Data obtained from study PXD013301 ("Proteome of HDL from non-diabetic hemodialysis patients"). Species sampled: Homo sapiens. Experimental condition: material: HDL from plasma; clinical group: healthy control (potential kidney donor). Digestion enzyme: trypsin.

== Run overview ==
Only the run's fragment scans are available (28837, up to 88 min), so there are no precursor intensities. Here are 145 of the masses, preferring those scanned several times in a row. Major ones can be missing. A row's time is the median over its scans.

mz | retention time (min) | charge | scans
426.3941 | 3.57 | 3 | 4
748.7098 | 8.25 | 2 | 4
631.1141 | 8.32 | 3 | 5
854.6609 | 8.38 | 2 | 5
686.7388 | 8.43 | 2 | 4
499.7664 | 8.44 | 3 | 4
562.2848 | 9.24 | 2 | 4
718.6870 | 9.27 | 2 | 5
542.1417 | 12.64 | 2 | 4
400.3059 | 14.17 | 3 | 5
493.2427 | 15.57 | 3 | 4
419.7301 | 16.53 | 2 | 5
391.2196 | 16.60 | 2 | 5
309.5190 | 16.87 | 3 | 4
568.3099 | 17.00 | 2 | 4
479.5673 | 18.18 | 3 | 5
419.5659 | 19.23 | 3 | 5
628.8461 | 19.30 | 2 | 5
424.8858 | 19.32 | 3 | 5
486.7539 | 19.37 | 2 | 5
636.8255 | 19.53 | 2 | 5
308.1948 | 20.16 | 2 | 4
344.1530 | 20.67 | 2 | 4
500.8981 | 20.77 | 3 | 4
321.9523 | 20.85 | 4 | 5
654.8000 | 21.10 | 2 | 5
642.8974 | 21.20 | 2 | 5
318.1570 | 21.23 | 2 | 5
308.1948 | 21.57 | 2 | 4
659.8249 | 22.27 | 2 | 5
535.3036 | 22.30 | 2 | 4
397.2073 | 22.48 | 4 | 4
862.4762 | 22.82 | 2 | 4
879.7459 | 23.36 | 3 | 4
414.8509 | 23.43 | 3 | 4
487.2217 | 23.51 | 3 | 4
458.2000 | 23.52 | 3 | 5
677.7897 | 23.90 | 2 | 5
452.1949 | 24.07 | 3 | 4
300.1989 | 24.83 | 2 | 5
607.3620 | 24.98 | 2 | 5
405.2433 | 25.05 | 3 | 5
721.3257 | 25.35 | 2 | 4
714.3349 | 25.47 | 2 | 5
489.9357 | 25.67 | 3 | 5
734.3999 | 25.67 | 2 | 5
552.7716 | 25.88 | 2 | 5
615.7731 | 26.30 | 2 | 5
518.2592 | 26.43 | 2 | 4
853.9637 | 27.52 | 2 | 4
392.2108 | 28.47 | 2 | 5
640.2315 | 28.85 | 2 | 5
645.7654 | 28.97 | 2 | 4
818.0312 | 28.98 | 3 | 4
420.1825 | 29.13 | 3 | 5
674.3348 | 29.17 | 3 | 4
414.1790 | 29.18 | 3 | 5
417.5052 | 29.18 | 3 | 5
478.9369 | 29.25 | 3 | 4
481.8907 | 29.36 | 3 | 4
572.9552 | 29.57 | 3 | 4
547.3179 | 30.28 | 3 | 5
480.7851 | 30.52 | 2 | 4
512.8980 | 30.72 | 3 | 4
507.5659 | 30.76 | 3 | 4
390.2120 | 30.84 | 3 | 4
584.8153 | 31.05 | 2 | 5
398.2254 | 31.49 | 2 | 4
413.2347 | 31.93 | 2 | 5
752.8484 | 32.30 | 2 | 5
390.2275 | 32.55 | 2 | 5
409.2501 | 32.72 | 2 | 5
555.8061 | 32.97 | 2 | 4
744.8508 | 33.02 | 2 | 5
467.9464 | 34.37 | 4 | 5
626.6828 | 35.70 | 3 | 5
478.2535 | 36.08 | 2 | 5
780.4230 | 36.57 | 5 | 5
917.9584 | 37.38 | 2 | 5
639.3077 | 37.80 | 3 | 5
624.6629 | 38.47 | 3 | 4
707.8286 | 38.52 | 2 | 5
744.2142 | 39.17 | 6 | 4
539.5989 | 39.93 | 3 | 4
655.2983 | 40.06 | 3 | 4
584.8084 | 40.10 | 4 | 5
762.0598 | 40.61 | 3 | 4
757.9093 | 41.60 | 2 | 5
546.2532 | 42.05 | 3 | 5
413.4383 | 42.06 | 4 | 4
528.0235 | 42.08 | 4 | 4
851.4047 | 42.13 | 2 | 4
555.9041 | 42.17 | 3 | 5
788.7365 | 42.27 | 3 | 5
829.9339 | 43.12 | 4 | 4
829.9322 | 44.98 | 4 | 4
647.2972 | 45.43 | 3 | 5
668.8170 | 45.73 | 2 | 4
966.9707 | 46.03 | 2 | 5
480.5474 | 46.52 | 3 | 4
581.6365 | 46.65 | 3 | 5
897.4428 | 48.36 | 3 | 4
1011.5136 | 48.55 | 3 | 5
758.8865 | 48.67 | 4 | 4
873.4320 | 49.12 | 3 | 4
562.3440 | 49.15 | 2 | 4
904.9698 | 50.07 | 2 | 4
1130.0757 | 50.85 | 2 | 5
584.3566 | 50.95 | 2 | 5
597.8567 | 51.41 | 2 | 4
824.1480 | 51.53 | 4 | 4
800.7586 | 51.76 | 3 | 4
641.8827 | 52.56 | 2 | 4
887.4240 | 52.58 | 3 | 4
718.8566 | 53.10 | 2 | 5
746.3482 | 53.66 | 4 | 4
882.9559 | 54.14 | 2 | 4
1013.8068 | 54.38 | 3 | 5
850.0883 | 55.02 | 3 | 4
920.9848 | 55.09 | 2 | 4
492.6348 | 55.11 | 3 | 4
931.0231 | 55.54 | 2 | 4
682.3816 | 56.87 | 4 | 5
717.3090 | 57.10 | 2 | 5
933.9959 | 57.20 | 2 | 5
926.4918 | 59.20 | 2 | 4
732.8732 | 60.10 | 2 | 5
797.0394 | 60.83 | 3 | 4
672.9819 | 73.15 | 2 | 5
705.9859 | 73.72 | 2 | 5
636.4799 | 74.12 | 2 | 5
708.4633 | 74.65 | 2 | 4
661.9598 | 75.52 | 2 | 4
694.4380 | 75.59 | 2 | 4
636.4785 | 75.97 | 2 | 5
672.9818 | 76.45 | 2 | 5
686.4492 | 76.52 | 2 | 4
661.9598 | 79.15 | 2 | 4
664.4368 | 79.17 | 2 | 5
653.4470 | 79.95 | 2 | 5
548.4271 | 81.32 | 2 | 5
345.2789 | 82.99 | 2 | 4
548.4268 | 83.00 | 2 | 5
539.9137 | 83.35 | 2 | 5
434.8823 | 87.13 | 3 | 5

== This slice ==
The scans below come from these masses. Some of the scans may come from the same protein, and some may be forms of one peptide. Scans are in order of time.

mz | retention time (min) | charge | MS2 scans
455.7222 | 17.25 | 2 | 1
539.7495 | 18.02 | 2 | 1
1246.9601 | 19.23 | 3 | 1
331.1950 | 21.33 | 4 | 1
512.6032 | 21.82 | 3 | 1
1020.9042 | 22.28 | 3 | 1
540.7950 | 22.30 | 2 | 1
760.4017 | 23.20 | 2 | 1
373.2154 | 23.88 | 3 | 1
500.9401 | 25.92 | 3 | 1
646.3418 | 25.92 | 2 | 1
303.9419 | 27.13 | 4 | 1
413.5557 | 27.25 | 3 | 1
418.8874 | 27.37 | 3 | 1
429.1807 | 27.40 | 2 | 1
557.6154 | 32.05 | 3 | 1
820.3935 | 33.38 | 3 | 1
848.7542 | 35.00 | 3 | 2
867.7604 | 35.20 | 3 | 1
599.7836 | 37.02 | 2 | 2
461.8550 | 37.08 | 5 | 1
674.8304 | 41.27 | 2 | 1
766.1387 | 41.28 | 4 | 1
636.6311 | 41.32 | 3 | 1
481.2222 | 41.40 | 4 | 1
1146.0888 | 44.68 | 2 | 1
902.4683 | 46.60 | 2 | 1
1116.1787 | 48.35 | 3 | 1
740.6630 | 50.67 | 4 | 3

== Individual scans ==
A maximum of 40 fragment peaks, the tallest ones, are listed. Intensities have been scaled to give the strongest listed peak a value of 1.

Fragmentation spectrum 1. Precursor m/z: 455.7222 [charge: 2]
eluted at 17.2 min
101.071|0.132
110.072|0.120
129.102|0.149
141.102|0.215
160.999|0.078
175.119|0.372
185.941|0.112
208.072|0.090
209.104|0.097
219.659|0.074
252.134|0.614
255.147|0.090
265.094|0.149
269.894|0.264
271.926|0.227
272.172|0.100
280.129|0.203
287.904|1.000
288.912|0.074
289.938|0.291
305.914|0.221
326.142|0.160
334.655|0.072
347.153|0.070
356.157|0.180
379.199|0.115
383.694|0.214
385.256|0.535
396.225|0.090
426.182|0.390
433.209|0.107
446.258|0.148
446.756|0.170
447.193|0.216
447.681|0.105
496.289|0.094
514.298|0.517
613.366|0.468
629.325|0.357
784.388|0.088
Match: [+57.0215]-SHDELPR (90%)
Labelled peaks: 385.256 -> y_3, 514.298 -> y_4, 175.119 -> y_1, 629.325 -> y_5, 383.694 -> y_6^2, 110.072 -> imm(H), 272.172 -> y_2, 496.289 -> y_4-18, 255.147 -> y_2-17

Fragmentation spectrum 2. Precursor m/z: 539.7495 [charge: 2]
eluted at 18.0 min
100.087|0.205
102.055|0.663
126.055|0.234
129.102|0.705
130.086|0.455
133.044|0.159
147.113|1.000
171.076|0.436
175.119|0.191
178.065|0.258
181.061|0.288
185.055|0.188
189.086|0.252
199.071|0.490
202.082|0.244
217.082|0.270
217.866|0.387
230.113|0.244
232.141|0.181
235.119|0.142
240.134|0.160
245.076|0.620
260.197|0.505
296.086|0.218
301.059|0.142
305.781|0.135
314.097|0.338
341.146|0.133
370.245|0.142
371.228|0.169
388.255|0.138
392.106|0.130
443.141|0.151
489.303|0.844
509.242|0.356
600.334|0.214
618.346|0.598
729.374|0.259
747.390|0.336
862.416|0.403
Match: ESDEETQIK (99%)
Labelled peaks: 147.113 -> y_1, 489.303 -> y_4, 129.102 -> y_1-18, 102.055 -> a_1, 245.076 -> internal-DE, 618.346 -> y_5, 260.197 -> y_2, 199.071 -> b_2-18, 130.086 -> y_1-17, 862.416 -> y_7, 314.097 -> b_3-18, 747.390 -> y_6, 217.082 -> b_2, 729.374 -> y_6-18, 189.086 -> a_2, 230.113 -> internal-TQ, 600.334 -> y_5-18, 371.228 -> y_3-17, 443.141 -> b_4-18, 370.245 -> y_3-18, 388.255 -> y_3

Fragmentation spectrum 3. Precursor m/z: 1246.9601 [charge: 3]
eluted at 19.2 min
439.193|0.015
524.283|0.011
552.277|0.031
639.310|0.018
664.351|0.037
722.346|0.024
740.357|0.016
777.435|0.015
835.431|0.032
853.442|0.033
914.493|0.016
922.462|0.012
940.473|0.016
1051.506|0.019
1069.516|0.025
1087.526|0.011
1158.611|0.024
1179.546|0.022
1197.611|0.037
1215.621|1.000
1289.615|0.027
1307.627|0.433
Match: no peptide assigned

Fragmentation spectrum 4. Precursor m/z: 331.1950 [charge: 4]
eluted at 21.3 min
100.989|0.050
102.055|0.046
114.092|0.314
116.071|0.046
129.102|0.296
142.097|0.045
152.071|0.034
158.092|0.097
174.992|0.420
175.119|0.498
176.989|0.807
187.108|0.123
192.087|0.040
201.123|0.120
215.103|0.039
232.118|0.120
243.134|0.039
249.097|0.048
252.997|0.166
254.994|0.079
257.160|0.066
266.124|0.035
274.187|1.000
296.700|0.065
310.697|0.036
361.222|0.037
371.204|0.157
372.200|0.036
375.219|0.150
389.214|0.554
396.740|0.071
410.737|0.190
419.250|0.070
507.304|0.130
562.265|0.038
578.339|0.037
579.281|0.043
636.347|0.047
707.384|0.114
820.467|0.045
Match: LKQHIEAIDVR (99%)
Labelled peaks: 274.187 -> y_2, 389.214 -> y_3, 175.119 -> y_1, 410.737 -> b_7^2, 371.204 -> y_3-18, 375.219 -> b_6^2, 507.304 -> b_4, 187.108 -> internal-DV-28, 158.092 -> y_1-17, 257.160 -> y_2-17, 102.055 -> imm(E), 820.467 -> b_7, 243.134 -> internal-IE, 215.103 -> internal-DV, 310.697 -> b_5^2, 266.124 -> internal-QH

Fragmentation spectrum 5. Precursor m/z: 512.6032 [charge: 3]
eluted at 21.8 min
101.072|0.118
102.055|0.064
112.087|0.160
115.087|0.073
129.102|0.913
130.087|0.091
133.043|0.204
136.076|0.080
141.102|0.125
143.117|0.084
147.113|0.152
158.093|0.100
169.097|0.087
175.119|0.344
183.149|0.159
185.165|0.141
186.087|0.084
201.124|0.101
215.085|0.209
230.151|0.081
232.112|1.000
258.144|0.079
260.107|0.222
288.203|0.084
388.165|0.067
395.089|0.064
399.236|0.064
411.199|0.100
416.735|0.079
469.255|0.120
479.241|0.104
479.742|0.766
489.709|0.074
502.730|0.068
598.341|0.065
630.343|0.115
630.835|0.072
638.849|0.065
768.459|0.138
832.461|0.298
Match: C[+57.0215]VQSTKPSLM[+15.9949]IQK (90%)
Labelled peaks: 232.112 -> a_2, 129.102 -> y_1-18, 832.461 -> y_7, 260.107 -> b_2, 133.043 -> a_1, 147.113 -> y_1, 768.459 -> y_7-64, 101.072 -> imm(Q), 630.343 -> y_11-17^2, 130.087 -> y_1-17, 416.735 -> y_7^2, 258.144 -> y_2-17, 388.165 -> b_3, 638.849 -> y_11^2

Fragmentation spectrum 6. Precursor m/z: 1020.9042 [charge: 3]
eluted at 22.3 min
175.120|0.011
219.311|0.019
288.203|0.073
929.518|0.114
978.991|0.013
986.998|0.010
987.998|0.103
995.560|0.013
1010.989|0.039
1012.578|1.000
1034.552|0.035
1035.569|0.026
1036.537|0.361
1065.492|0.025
Match: no reliable match

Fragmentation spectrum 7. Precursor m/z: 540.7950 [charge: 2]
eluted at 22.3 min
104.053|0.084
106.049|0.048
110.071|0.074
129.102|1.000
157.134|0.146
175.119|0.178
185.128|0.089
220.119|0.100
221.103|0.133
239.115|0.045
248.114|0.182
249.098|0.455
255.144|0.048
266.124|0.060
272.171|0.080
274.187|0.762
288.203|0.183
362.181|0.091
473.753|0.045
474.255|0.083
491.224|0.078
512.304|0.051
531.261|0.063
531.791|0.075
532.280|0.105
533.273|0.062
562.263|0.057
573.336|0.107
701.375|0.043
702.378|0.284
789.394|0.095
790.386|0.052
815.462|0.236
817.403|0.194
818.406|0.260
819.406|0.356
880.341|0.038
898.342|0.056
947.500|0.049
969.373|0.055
Relative to scan 4, the neutral mass is about 241.18 Da lighter. Recurring here: that scan's y_1 and y_2. Moved by the same mass: that scan's b_4 to 266.124 (b_2 here).
Match: QHIEAIDVR (99%)
Labelled peaks: 274.187 -> y_2, 249.098 -> b_2-17, 702.378 -> y_6, 815.462 -> y_7, 248.114 -> b_2-18, 175.119 -> y_1, 157.134 -> internal-AI-28, 573.336 -> y_5, 532.280 -> parent-17^2, 789.394 -> b_7-18, 362.181 -> b_3-17, 185.128 -> internal-AI, 491.224 -> b_4-17, 531.791 -> parent-18^2, 110.071 -> imm(H), 266.124 -> b_2, 562.263 -> b_5-17

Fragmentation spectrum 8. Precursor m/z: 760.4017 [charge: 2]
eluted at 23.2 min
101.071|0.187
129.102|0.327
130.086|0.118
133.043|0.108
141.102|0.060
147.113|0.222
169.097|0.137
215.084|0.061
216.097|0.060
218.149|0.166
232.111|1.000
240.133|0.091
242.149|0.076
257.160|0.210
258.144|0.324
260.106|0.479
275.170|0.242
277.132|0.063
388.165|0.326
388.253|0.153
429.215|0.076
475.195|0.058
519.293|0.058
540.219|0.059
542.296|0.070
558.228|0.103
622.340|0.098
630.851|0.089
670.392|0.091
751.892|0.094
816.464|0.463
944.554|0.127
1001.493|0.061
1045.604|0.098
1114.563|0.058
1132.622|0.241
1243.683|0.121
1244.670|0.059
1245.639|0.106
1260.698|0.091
Compared with scan 5, the neutral mass is about 16.00 Da lighter. Recurring here: scan 5's b_2, b_3 and y_1. Shifted by that mass, divided by the ion's charge: scan 5's y_7 to 816.464, y_11^2 to 630.851.
Match: C[+57.0215]VQSTKPSLMIQK (99%)
Labelled peaks: 232.111 -> a_2, 260.106 -> b_2, 816.464 -> y_7, 129.102 -> y_1-18, 388.165 -> b_3, 258.144 -> y_2-17, 275.170 -> y_2, 1132.622 -> y_10, 147.113 -> y_1, 257.160 -> y_2-18, 101.071 -> imm(Q), 388.253 -> y_3, 944.554 -> y_8, 1243.683 -> y_11-17, 130.086 -> y_1-17, 133.043 -> a_1, 1245.639 -> b_11, 558.228 -> b_5-18, 622.340 -> y_11-17^2, 1045.604 -> y_9, 751.892 -> parent-17^2, 1260.698 -> y_11, 630.851 -> y_11^2, 242.149 -> internal-IQ, 429.215 -> internal-PSLM, 542.296 -> internal-PSLMI, 1001.493 -> b_9, 216.097 -> internal-QS, 519.293 -> y_4, 475.195 -> b_4

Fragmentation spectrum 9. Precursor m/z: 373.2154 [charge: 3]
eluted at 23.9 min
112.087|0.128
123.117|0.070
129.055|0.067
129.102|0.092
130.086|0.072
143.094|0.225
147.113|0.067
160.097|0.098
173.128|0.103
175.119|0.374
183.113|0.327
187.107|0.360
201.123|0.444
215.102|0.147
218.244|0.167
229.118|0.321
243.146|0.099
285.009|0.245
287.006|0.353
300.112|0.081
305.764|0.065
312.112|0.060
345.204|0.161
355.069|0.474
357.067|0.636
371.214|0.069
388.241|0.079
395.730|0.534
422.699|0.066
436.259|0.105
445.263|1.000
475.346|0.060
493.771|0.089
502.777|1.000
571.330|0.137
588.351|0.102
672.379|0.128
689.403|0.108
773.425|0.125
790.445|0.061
Match: LDVTTSIGRR (99%)
Labelled peaks: 445.263 -> y_8^2, 502.777 -> y_9^2, 395.730 -> y_7^2, 201.123 -> a_2, 175.119 -> y_1, 187.107 -> internal-DV-28, 229.118 -> b_2, 345.204 -> y_6^2, 215.102 -> internal-DV, 571.330 -> y_5-17, 112.087 -> imm(R-17), 672.379 -> y_6-17, 773.425 -> y_7-17, 689.403 -> y_6, 436.259 -> y_8-18^2, 588.351 -> y_5, 493.771 -> y_9-18^2, 388.241 -> y_3, 371.214 -> y_3-17, 790.445 -> y_7

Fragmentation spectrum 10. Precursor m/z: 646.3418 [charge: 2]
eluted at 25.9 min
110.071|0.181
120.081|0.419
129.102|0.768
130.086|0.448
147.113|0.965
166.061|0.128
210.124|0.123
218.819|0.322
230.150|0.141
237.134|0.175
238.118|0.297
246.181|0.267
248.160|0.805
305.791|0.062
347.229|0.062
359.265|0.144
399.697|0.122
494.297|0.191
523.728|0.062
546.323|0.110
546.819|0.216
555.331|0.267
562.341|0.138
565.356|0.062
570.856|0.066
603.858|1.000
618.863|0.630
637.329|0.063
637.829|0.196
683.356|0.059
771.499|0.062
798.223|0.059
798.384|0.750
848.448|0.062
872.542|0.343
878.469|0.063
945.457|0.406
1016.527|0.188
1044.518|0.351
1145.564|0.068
Match: NRNNALDFVTK (99%)
Labelled peaks: 147.113 -> y_1, 248.160 -> y_2, 129.102 -> y_1-18, 798.384 -> b_7, 130.086 -> y_1-17, 120.081 -> imm(F), 945.457 -> b_8, 1044.518 -> b_9, 637.829 -> parent-17^2, 494.297 -> y_4, 1016.527 -> a_9, 230.150 -> y_2-18, 399.697 -> b_7^2, 1145.564 -> b_10, 637.329 -> parent-18^2, 347.229 -> y_3, 683.356 -> b_6

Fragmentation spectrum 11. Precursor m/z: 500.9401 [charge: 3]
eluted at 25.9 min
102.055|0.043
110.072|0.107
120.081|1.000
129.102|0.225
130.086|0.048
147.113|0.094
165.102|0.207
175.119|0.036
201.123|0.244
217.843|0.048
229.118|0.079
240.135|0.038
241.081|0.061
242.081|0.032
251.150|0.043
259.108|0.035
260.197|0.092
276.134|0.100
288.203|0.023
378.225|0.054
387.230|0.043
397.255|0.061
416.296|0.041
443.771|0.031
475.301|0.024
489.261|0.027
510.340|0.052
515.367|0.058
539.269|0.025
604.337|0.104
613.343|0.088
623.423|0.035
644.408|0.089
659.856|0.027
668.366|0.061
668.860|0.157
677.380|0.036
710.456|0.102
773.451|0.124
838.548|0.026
Match: FQEEEKSLLHLK (99%)
Labelled peaks: 120.081 -> imm(F), 201.123 -> internal-SL, 129.102 -> y_1-18, 110.072 -> imm(H), 604.337 -> y_10-18^2, 710.456 -> y_6, 276.134 -> b_2, 147.113 -> y_1, 260.197 -> y_2, 613.343 -> y_10^2, 397.255 -> y_3, 668.366 -> y_11-18^2, 510.340 -> y_4, 130.086 -> y_1-17, 251.150 -> internal-LH, 102.055 -> imm(E), 259.108 -> b_2-17, 623.423 -> y_5, 838.548 -> y_7

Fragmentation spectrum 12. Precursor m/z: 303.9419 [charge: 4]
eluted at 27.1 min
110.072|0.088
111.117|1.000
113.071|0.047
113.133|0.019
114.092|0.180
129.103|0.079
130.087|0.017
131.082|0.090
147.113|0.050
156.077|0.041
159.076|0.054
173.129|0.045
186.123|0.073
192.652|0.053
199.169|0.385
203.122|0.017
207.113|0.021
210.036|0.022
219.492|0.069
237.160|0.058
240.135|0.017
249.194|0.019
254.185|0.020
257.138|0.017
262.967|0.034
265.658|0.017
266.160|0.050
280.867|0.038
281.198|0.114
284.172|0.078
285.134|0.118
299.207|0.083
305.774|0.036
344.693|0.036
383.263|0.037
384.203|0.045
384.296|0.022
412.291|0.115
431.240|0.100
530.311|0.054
Match: GKLLIGTVFHK (50%); or GKILIGTVFHK (50%)
Labelled peaks for the leading candidate: 412.291 -> b_4, 281.198 -> b_3-18, 431.240 -> y_3, 110.072 -> imm(H), 299.207 -> b_3, 129.103 -> y_1-18, 284.172 -> y_2, 186.123 -> b_2, 530.311 -> y_4, 266.160 -> y_2-18, 147.113 -> y_1, 384.203 -> internal-VFH, 344.693 -> y_6^2, 384.296 -> a_4, 254.185 -> b_5-18^2, 130.087 -> y_1-17, 265.658 -> y_4^2

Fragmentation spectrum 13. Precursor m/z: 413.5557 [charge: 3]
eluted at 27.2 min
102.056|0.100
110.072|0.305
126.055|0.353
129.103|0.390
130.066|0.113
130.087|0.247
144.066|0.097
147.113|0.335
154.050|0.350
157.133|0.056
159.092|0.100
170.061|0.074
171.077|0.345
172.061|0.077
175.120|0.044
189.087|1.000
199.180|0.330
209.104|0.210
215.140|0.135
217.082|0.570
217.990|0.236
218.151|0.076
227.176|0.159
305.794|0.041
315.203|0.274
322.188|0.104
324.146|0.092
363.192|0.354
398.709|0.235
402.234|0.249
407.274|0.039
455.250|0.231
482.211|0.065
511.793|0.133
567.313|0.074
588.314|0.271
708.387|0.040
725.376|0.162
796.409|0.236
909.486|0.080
Match: SEILAHWSPAK (99%)
Labelled peaks: 189.087 -> a_2, 217.082 -> b_2, 129.103 -> y_1-18, 363.192 -> y_6^2, 147.113 -> y_1, 199.180 -> internal-IL-28, 110.072 -> imm(H), 315.203 -> y_3, 588.314 -> y_5, 402.234 -> y_4, 130.087 -> y_1-17, 796.409 -> y_7, 398.709 -> y_7^2, 455.250 -> y_8^2, 209.104 -> internal-AH, 725.376 -> y_6, 227.176 -> internal-IL, 511.793 -> y_9^2, 322.188 -> internal-LAH, 159.092 -> imm(W), 102.056 -> imm(E), 324.146 -> internal-HW, 909.486 -> y_8, 218.151 -> y_2, 567.313 -> y_10-18^2, 482.211 -> internal-AHWS

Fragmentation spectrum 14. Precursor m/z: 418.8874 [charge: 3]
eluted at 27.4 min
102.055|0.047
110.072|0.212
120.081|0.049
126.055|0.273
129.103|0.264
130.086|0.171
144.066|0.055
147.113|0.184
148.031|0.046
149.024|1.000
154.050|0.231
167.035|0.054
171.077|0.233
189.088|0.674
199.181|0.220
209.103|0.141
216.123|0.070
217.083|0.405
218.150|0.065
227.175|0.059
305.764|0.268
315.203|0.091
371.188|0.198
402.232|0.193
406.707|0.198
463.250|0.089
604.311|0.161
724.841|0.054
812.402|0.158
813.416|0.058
Relative to scan 13, this peptide measures about 16.00 Da heavier. The peaks in common include scan 13's b_2, y_1, y_2, y_3 and y_4. Moved by the same mass, divided by the ion's charge: that scan's y_5 to 604.311, y_6^2 to 371.188, y_7 to 812.402, y_7^2 to 406.707, y_8^2 to 463.250.
Match: SEILAHW[+15.9949]SPAK (75%)
Labelled peaks: 189.088 -> a_2, 217.083 -> b_2, 129.103 -> y_1-18, 199.181 -> internal-IL-28, 110.072 -> imm(H), 406.707 -> y_7^2, 371.188 -> y_6^2, 402.232 -> y_4, 147.113 -> y_1, 130.086 -> y_1-17, 604.311 -> y_5, 812.402 -> y_7, 209.103 -> internal-AH, 315.203 -> y_3, 463.250 -> y_8^2, 218.150 -> y_2, 227.175 -> internal-IL, 102.055 -> imm(E)

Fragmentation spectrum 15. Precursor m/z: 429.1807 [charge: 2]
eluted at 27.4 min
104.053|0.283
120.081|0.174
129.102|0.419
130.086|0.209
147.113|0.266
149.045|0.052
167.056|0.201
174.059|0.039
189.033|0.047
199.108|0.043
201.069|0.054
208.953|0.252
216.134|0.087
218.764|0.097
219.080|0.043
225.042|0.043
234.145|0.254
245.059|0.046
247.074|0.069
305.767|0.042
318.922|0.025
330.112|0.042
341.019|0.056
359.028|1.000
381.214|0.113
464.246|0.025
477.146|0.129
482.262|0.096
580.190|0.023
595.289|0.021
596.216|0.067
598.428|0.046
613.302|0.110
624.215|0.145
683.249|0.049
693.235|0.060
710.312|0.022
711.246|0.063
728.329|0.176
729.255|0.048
Match: M[+15.9949]D[-18.0106]MTFSK (90%)
Labelled peaks: 129.102 -> y_1-18, 104.053 -> imm(M), 147.113 -> y_1, 234.145 -> y_2, 130.086 -> y_1-17, 120.081 -> imm(F), 624.215 -> b_5, 477.146 -> b_4, 381.214 -> y_3, 613.302 -> y_5, 482.262 -> y_4, 216.134 -> y_2-18, 596.216 -> a_5, 711.246 -> b_6, 693.235 -> b_6-18, 683.249 -> a_6, 245.059 -> b_2, 330.112 -> internal-D[-18.0106]MT, 464.246 -> y_4-18, 710.312 -> y_6, 595.289 -> y_5-18

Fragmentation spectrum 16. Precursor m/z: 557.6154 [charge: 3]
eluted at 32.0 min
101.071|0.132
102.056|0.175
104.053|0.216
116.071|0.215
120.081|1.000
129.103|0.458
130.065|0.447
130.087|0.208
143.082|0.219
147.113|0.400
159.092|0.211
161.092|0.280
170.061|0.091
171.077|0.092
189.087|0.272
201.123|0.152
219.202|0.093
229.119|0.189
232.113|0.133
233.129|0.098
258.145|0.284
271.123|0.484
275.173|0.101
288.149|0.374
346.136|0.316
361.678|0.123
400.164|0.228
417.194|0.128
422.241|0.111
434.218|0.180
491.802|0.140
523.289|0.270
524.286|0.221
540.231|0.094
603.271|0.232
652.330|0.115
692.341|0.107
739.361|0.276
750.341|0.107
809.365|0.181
Match: STVELFK[+57.0215]FQEEEK (30%); or STVE[+57.0215]LFKFQEEEK (5%)
Labelled peaks for the leading candidate: 120.081 -> imm(F), 129.103 -> y_1-18, 147.113 -> y_1, 258.145 -> y_2-18, 161.092 -> a_2, 189.087 -> b_2, 130.087 -> y_1-17, 809.365 -> y_6, 102.056 -> imm(E), 101.071 -> imm(Q), 417.194 -> b_4, 692.341 -> y_10^2, 171.077 -> b_2-18

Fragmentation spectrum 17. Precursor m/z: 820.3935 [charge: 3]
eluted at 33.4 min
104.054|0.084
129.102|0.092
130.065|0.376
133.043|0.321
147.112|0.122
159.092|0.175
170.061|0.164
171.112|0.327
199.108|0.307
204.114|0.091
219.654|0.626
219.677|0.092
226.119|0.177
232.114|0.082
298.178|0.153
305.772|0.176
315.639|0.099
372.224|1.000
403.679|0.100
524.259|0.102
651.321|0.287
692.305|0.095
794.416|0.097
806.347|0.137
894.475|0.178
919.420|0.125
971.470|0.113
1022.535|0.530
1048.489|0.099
Match: TPVSC[+57.0215]FNIQMC[+57.0215]VGATGHNIPQK (90%)
Labelled peaks: 372.224 -> y_3, 1022.535 -> y_10, 171.112 -> a_2, 133.043 -> imm(C(cam)), 199.108 -> b_2, 894.475 -> y_8, 226.119 -> internal-PQ, 298.178 -> b_3, 806.347 -> b_7, 919.420 -> b_8, 147.112 -> y_1, 692.305 -> b_6, 129.102 -> y_1-18, 104.054 -> imm(M)

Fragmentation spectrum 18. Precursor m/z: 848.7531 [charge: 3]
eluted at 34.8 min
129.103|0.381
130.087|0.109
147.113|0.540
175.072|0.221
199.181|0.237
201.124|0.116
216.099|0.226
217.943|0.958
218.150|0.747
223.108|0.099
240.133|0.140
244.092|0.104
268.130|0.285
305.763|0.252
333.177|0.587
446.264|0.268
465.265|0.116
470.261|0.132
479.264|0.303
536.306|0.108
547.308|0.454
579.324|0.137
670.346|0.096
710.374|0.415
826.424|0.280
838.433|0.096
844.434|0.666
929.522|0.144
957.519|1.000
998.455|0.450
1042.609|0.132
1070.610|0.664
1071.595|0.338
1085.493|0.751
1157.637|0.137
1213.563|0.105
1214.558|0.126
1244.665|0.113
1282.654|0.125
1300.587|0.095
Match: GMTRPLSTLISSSQSC[+57.0215]QYTLDAK (99%)
Labelled peaks: 957.519 -> b_9, 1085.493 -> y_9, 218.150 -> y_2, 844.434 -> b_8, 1070.610 -> b_10, 333.177 -> y_3, 147.113 -> y_1, 547.308 -> y_5, 998.455 -> y_8, 710.374 -> y_6, 129.103 -> y_1-18, 479.264 -> b_9^2, 826.424 -> b_8-18, 446.264 -> y_4, 216.099 -> internal-SQ, 175.072 -> internal-SS, 929.522 -> a_9, 1157.637 -> b_11, 579.324 -> b_11^2, 1042.609 -> a_10, 470.261 -> b_9-18^2, 1214.558 -> y_10 iso1, 201.124 -> y_2-17, 1244.665 -> b_12, 130.087 -> y_1-17, 1213.563 -> y_10, 838.433 -> y_7, 1300.587 -> y_11

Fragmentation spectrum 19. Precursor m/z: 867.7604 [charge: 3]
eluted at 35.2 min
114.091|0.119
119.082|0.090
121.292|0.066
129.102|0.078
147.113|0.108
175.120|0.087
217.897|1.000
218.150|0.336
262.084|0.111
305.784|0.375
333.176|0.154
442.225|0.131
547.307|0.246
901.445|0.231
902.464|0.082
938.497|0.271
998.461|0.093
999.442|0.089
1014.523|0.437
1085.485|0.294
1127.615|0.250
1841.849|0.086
Match: [+57.0215]-GMTRPLSTLISSSQSC[+57.0215]QYTLDAK (30%)
Labelled peaks: 1014.523 -> b_9, 218.150 -> y_2, 1085.485 -> y_9, 1127.615 -> b_10, 547.307 -> y_5, 901.445 -> b_8, 333.176 -> y_3, 442.225 -> b_8-18^2, 147.113 -> y_1, 998.461 -> y_8, 129.102 -> y_1-18

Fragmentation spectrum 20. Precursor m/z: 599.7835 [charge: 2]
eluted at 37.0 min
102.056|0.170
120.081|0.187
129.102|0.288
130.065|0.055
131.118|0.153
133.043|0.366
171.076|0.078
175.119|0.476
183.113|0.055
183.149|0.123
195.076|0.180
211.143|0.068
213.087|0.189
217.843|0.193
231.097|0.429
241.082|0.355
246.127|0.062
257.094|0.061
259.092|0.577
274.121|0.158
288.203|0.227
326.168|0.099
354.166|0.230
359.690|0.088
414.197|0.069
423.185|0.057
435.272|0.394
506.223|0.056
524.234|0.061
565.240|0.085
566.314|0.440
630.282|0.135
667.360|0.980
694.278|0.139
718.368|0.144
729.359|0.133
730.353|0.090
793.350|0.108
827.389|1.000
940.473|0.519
Match: EELC[+57.0215]TMFIR (99%)
Labelled peaks: 827.389 -> y_6, 667.360 -> y_5, 259.092 -> b_2, 940.473 -> y_7, 175.119 -> y_1, 566.314 -> y_4, 231.097 -> a_2, 435.272 -> y_3, 133.043 -> imm(C(cam)), 241.082 -> b_2-18, 354.166 -> b_3-18, 288.203 -> y_2, 120.081 -> imm(F), 102.056 -> a_1, 274.121 -> internal-LC[+57.0215], 414.197 -> y_6^2, 246.127 -> internal-LC[+57.0215]-28

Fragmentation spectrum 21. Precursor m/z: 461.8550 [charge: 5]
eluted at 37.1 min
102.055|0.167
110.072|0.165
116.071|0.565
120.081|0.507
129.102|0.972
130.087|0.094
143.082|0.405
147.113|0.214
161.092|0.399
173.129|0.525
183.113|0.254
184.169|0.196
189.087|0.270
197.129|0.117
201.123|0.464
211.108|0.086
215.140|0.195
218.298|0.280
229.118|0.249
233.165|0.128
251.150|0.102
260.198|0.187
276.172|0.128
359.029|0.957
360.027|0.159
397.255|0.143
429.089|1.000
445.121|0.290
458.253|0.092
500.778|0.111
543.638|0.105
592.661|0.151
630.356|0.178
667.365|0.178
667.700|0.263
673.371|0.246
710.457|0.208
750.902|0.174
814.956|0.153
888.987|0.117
Relative to scan 11, the neutral mass is about 804.44 Da heavier. Recurring here: scan 11's y_1, y_2, y_3 and y_6.
Match: STVELFKFQEEEKSLLHLK (99%)
Labelled peaks: 129.102 -> y_1-18, 120.081 -> imm(F), 161.092 -> a_2, 189.087 -> b_2, 673.371 -> y_16^3, 147.113 -> y_1, 710.457 -> y_6, 260.198 -> y_2, 630.356 -> y_15^3, 750.902 -> y_12^2, 102.055 -> imm(E), 110.072 -> imm(H), 814.956 -> y_13^2, 592.661 -> y_14^3, 397.255 -> y_3, 543.638 -> y_13^3, 130.087 -> y_1-17, 458.253 -> parent-18^5

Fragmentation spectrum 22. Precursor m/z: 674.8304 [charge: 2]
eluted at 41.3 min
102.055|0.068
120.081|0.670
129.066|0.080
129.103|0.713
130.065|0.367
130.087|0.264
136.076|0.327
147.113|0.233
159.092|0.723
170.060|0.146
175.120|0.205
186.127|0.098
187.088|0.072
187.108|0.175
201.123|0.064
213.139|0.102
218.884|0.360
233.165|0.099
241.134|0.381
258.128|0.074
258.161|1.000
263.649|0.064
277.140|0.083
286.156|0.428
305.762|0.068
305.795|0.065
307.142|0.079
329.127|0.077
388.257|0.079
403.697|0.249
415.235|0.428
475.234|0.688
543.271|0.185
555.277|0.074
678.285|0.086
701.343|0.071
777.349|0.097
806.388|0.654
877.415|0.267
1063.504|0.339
Match: WVWAPSFPAC[+57.0215]K (99%)
Labelled peaks: 258.161 -> a_2, 159.092 -> imm(W), 129.103 -> y_1-18, 475.234 -> y_4, 120.081 -> imm(F), 806.388 -> y_7, 286.156 -> b_2, 1063.504 -> y_9, 130.087 -> y_1-17, 403.697 -> y_7^2, 147.113 -> y_1, 543.271 -> b_4, 307.142 -> y_2, 329.127 -> internal-PAC[+57.0215]

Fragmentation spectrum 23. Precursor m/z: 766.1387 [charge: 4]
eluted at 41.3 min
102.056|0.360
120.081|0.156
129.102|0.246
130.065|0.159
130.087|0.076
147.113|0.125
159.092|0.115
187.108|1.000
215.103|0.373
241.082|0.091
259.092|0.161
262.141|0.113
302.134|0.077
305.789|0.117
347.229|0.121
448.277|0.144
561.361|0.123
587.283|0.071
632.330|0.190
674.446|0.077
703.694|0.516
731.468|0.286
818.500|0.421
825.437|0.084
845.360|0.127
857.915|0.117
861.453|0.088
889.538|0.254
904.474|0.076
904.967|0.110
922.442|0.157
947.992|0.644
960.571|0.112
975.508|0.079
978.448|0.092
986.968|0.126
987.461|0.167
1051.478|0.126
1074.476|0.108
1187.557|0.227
Match: VRESDEETQIKVNWEEEAASGLLTSLK (99%)
Labelled peaks: 818.500 -> y_8, 102.056 -> imm(E), 731.468 -> y_7, 889.538 -> y_9, 129.102 -> y_1-18, 1187.557 -> b_10, 987.461 -> b_16^2 iso1, 922.442 -> b_15^2, 448.277 -> y_4, 845.360 -> b_7, 986.968 -> b_16^2, 147.113 -> y_1, 561.361 -> y_5, 347.229 -> y_3, 159.092 -> imm(W), 960.571 -> y_10, 1074.476 -> b_9, 978.448 -> b_16-17^2, 674.446 -> y_6, 130.087 -> y_1-17, 587.283 -> b_5

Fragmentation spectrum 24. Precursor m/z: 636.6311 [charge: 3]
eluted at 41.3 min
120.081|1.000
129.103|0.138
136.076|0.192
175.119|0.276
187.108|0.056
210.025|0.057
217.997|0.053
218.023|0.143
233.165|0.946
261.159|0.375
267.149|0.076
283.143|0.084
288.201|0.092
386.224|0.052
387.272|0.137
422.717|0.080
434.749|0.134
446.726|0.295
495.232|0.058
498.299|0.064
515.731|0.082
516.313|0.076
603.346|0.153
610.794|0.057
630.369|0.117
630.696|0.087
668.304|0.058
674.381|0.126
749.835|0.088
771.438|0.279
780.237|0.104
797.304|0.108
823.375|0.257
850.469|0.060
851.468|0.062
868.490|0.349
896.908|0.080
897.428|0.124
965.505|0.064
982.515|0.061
Match: IFFYDSENPPASEVLR + an aluminium ion in place of three protons (+23.958 Da) (site open) (90%)
Labelled peaks: 120.081 -> imm(F), 233.165 -> a_2, 261.159 -> b_2, 868.490 -> y_8, 771.438 -> y_7, 175.119 -> y_1, 136.076 -> imm(Y), 603.346 -> y_5, 387.272 -> y_3, 434.749 -> y_8^2, 674.381 -> y_6, 797.304 -> b_6, 288.201 -> y_2, 516.313 -> y_4, 965.505 -> y_9-17, 498.299 -> y_4-18, 851.468 -> y_8-17, 982.515 -> y_9, 850.469 -> y_8-18, 386.224 -> y_7^2

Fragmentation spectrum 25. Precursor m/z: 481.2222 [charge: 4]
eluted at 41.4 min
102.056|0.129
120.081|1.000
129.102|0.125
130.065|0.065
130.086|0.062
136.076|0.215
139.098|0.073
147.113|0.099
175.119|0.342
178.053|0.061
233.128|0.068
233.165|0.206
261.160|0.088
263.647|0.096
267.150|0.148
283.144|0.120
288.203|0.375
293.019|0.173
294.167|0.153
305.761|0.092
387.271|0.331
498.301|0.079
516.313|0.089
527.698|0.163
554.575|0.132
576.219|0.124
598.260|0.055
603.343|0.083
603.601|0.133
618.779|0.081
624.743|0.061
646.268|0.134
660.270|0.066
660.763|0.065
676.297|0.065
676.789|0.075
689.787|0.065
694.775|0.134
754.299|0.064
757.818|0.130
Compared with scan 24, this peptide measures about 13.99 Da heavier. Shared peaks include that scan's b_2, y_1, y_2, y_3, y_4 and y_5.
Match: IFFYDSENPPASEVLR with a calcium ion in place of two protons (+37.947 Da); the site is not settled (90%)
Labelled peaks: 120.081 -> imm(F), 288.203 -> y_2, 175.119 -> y_1, 387.271 -> y_3, 136.076 -> imm(Y), 233.165 -> a_2, 757.818 -> y_13^2, 102.056 -> imm(E), 516.313 -> y_4, 261.160 -> b_2, 603.343 -> y_5, 618.779 -> y_11^2, 498.301 -> y_4-18, 676.297 -> y_12^2

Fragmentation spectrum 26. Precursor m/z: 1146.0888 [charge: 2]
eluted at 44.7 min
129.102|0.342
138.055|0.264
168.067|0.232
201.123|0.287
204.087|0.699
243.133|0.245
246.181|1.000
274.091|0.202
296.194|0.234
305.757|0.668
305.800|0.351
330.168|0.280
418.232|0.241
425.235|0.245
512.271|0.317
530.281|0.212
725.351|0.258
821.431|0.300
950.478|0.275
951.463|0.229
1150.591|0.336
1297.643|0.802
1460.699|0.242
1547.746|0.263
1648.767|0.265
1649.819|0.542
Match: LSLESLTSYFSIESSTKGDVK (99%)
Labelled peaks: 246.181 -> y_2, 1297.643 -> y_12, 129.102 -> y_1-18, 1150.591 -> y_11, 512.271 -> b_5-18, 821.431 -> y_8, 201.123 -> b_2, 330.168 -> internal-SLE, 950.478 -> y_9, 1547.746 -> y_14, 243.133 -> internal-LE, 425.235 -> b_4-18, 1460.699 -> y_13, 418.232 -> y_4, 296.194 -> b_3-18, 530.281 -> b_5

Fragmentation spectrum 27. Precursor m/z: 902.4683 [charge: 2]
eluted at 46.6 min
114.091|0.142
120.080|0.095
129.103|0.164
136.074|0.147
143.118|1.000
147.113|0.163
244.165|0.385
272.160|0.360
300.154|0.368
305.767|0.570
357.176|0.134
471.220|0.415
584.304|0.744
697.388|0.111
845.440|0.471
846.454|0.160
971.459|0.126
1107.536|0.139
Match: [+57.0215]-IEGNLIFDPNNYLPK (70%)
Labelled peaks: 143.118 -> a_1, 584.304 -> b_5, 845.440 -> y_7, 471.220 -> b_4, 244.165 -> y_2, 300.154 -> b_2, 272.160 -> a_2, 129.103 -> y_1-18, 147.113 -> y_1, 136.074 -> imm(Y), 1107.536 -> y_9, 357.176 -> b_3, 697.388 -> b_6, 120.080 -> imm(F)

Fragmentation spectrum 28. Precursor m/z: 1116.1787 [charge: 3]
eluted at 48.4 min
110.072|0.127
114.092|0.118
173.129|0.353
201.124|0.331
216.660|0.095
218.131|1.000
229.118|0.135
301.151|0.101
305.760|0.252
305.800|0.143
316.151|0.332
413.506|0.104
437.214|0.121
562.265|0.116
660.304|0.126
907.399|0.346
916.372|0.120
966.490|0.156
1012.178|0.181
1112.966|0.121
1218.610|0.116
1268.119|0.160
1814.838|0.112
Match: SLDFNTLVDNISVDPETGDLWVGC[+57.0215]HPNGM[+15.9949]K (40%)
Labelled peaks: 173.129 -> a_2, 907.399 -> y_16^2, 316.151 -> b_3, 201.124 -> b_2, 110.072 -> imm(H), 660.304 -> b_6-18, 916.372 -> y_8, 562.265 -> y_5

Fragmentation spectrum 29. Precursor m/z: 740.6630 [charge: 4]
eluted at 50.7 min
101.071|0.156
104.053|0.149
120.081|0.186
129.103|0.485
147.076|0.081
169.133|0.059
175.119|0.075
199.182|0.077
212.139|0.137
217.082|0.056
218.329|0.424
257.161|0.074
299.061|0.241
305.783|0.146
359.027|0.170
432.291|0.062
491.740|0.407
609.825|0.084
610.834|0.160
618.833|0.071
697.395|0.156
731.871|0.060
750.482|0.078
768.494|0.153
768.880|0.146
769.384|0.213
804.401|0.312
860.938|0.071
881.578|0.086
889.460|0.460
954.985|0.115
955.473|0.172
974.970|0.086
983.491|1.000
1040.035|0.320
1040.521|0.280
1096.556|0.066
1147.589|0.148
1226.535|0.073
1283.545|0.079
Match: AK[+57.0215]LIALTLLGMGLALFRNHQSSYQTR (25%); or [+57.0215]-AKLIALTLLGMGLALFRNHQSSYQTR (10%)
Labelled peaks for the leading candidate: 983.491 -> y_17^2, 889.460 -> y_15^2, 1040.035 -> y_18^2, 804.401 -> y_13^2, 769.384 -> y_12^2 iso1, 120.081 -> b_2-18^2, 101.071 -> imm(Q), 768.494 -> b_7, 104.053 -> imm(M), 768.880 -> y_12^2, 954.985 -> y_16^2, 881.578 -> b_8, 974.970 -> y_17-17^2, 750.482 -> b_7-18, 175.119 -> y_1, 257.161 -> b_2, 860.938 -> y_14^2, 1096.556 -> y_19^2, 432.291 -> b_8-18^2

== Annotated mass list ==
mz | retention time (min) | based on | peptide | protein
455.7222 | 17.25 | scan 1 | [+57.0215]-SHDELPR | APOB
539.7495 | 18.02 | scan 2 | ESDEETQIK | APOB
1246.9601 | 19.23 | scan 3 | not assigned | -
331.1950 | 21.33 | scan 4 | LKQHIEAIDVR | APOB
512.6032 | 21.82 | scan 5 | C[+57.0215]VQSTKPSLM[+15.9949]IQK | APOB
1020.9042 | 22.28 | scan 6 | not assigned | -
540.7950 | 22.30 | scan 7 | QHIEAIDVR | APOB
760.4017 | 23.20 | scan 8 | C[+57.0215]VQSTKPSLMIQK | APOB
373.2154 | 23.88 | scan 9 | LDVTTSIGRR | APOB
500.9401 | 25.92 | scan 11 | FQEEEKSLLHLK | PON1
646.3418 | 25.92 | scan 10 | NRNNALDFVTK | APOB
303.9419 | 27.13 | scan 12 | GKLLIGTVFHK (I or L uncertain) | PON1 (or a close relative)
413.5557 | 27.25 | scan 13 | SEILAHWSPAK | APOB
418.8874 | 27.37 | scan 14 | SEILAHW[+15.9949]SPAK (uncertain) | APOB, if the peptide is right
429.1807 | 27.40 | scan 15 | M[+15.9949]D[-18.0106]MTFSK | APOB
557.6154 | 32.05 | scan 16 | STVELFK[+57.0215]FQEEEK (only a guess) | PON1, if the peptide is right
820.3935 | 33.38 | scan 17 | TPVSC[+57.0215]FNIQMC[+57.0215]VGATGHNIPQK | ITGA2B
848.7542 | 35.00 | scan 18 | GMTRPLSTLISSSQSC[+57.0215]QYTLDAK | APOB
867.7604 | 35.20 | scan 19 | [+57.0215]-GMTRPLSTLISSSQSC[+57.0215]QYTLDAK (only a guess) | APOB, if the peptide is right
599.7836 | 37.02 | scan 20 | EELC[+57.0215]TMFIR | APOB
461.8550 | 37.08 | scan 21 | STVELFKFQEEEKSLLHLK | PON1
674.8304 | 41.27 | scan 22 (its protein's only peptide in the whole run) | WVWAPSFPAC[+57.0215]K | MPIG6B (rests on one peptide)
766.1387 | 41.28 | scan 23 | VRESDEETQIKVNWEEEAASGLLTSLK | APOB
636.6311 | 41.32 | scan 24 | IFFYDSENPPASEVLR and an aluminium ion in place of three protons (+23.958 Da), position not fixed by the fragments | PON1
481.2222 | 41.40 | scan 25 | IFFYDSENPPASEVLR with a calcium ion in place of two protons (+37.947 Da); the site is not settled | PON1
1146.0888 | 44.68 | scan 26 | LSLESLTSYFSIESSTKGDVK | APOB
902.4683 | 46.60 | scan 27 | [+57.0215]-IEGNLIFDPNNYLPK (uncertain) | APOB, if the peptide is right
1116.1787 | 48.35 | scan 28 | SLDFNTLVDNISVDPETGDLWVGC[+57.0215]HPNGM[+15.9949]K (only a guess) | PON1, if the peptide is right
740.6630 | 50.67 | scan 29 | AK[+57.0215]LIALTLLGMGLALFRNHQSSYQTR (only a guess) | PON1, if the peptide is right

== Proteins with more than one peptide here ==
- Scans 1, 2, 4, 5, 7, 8, 9, 10, 13, 15, 18, 20, 23 and 26: 13 peptides of Apolipoprotein B-100 (APOB, P04114). These scans cover residues 230-252, 513-525, 1135-1145, 1587-1593, 2285-2295, 3211-3221, 3238-3244, 3481-3501, 3690-3699, 4045-4071 and 4214-4222 of its 4563 residues. Scans 14, 19 and 27 may belong here too.
- Scans 11, 12, 21, 24 and 25: 4 peptides of Serum paraoxonase/arylesterase 1 (PON1, P27169). These scans cover residues 139-157, 291-306 and 339-349 of its 355 residues. 1 of the peptides could also come from a close relative. Scans 16, 28 and 29 may belong here too.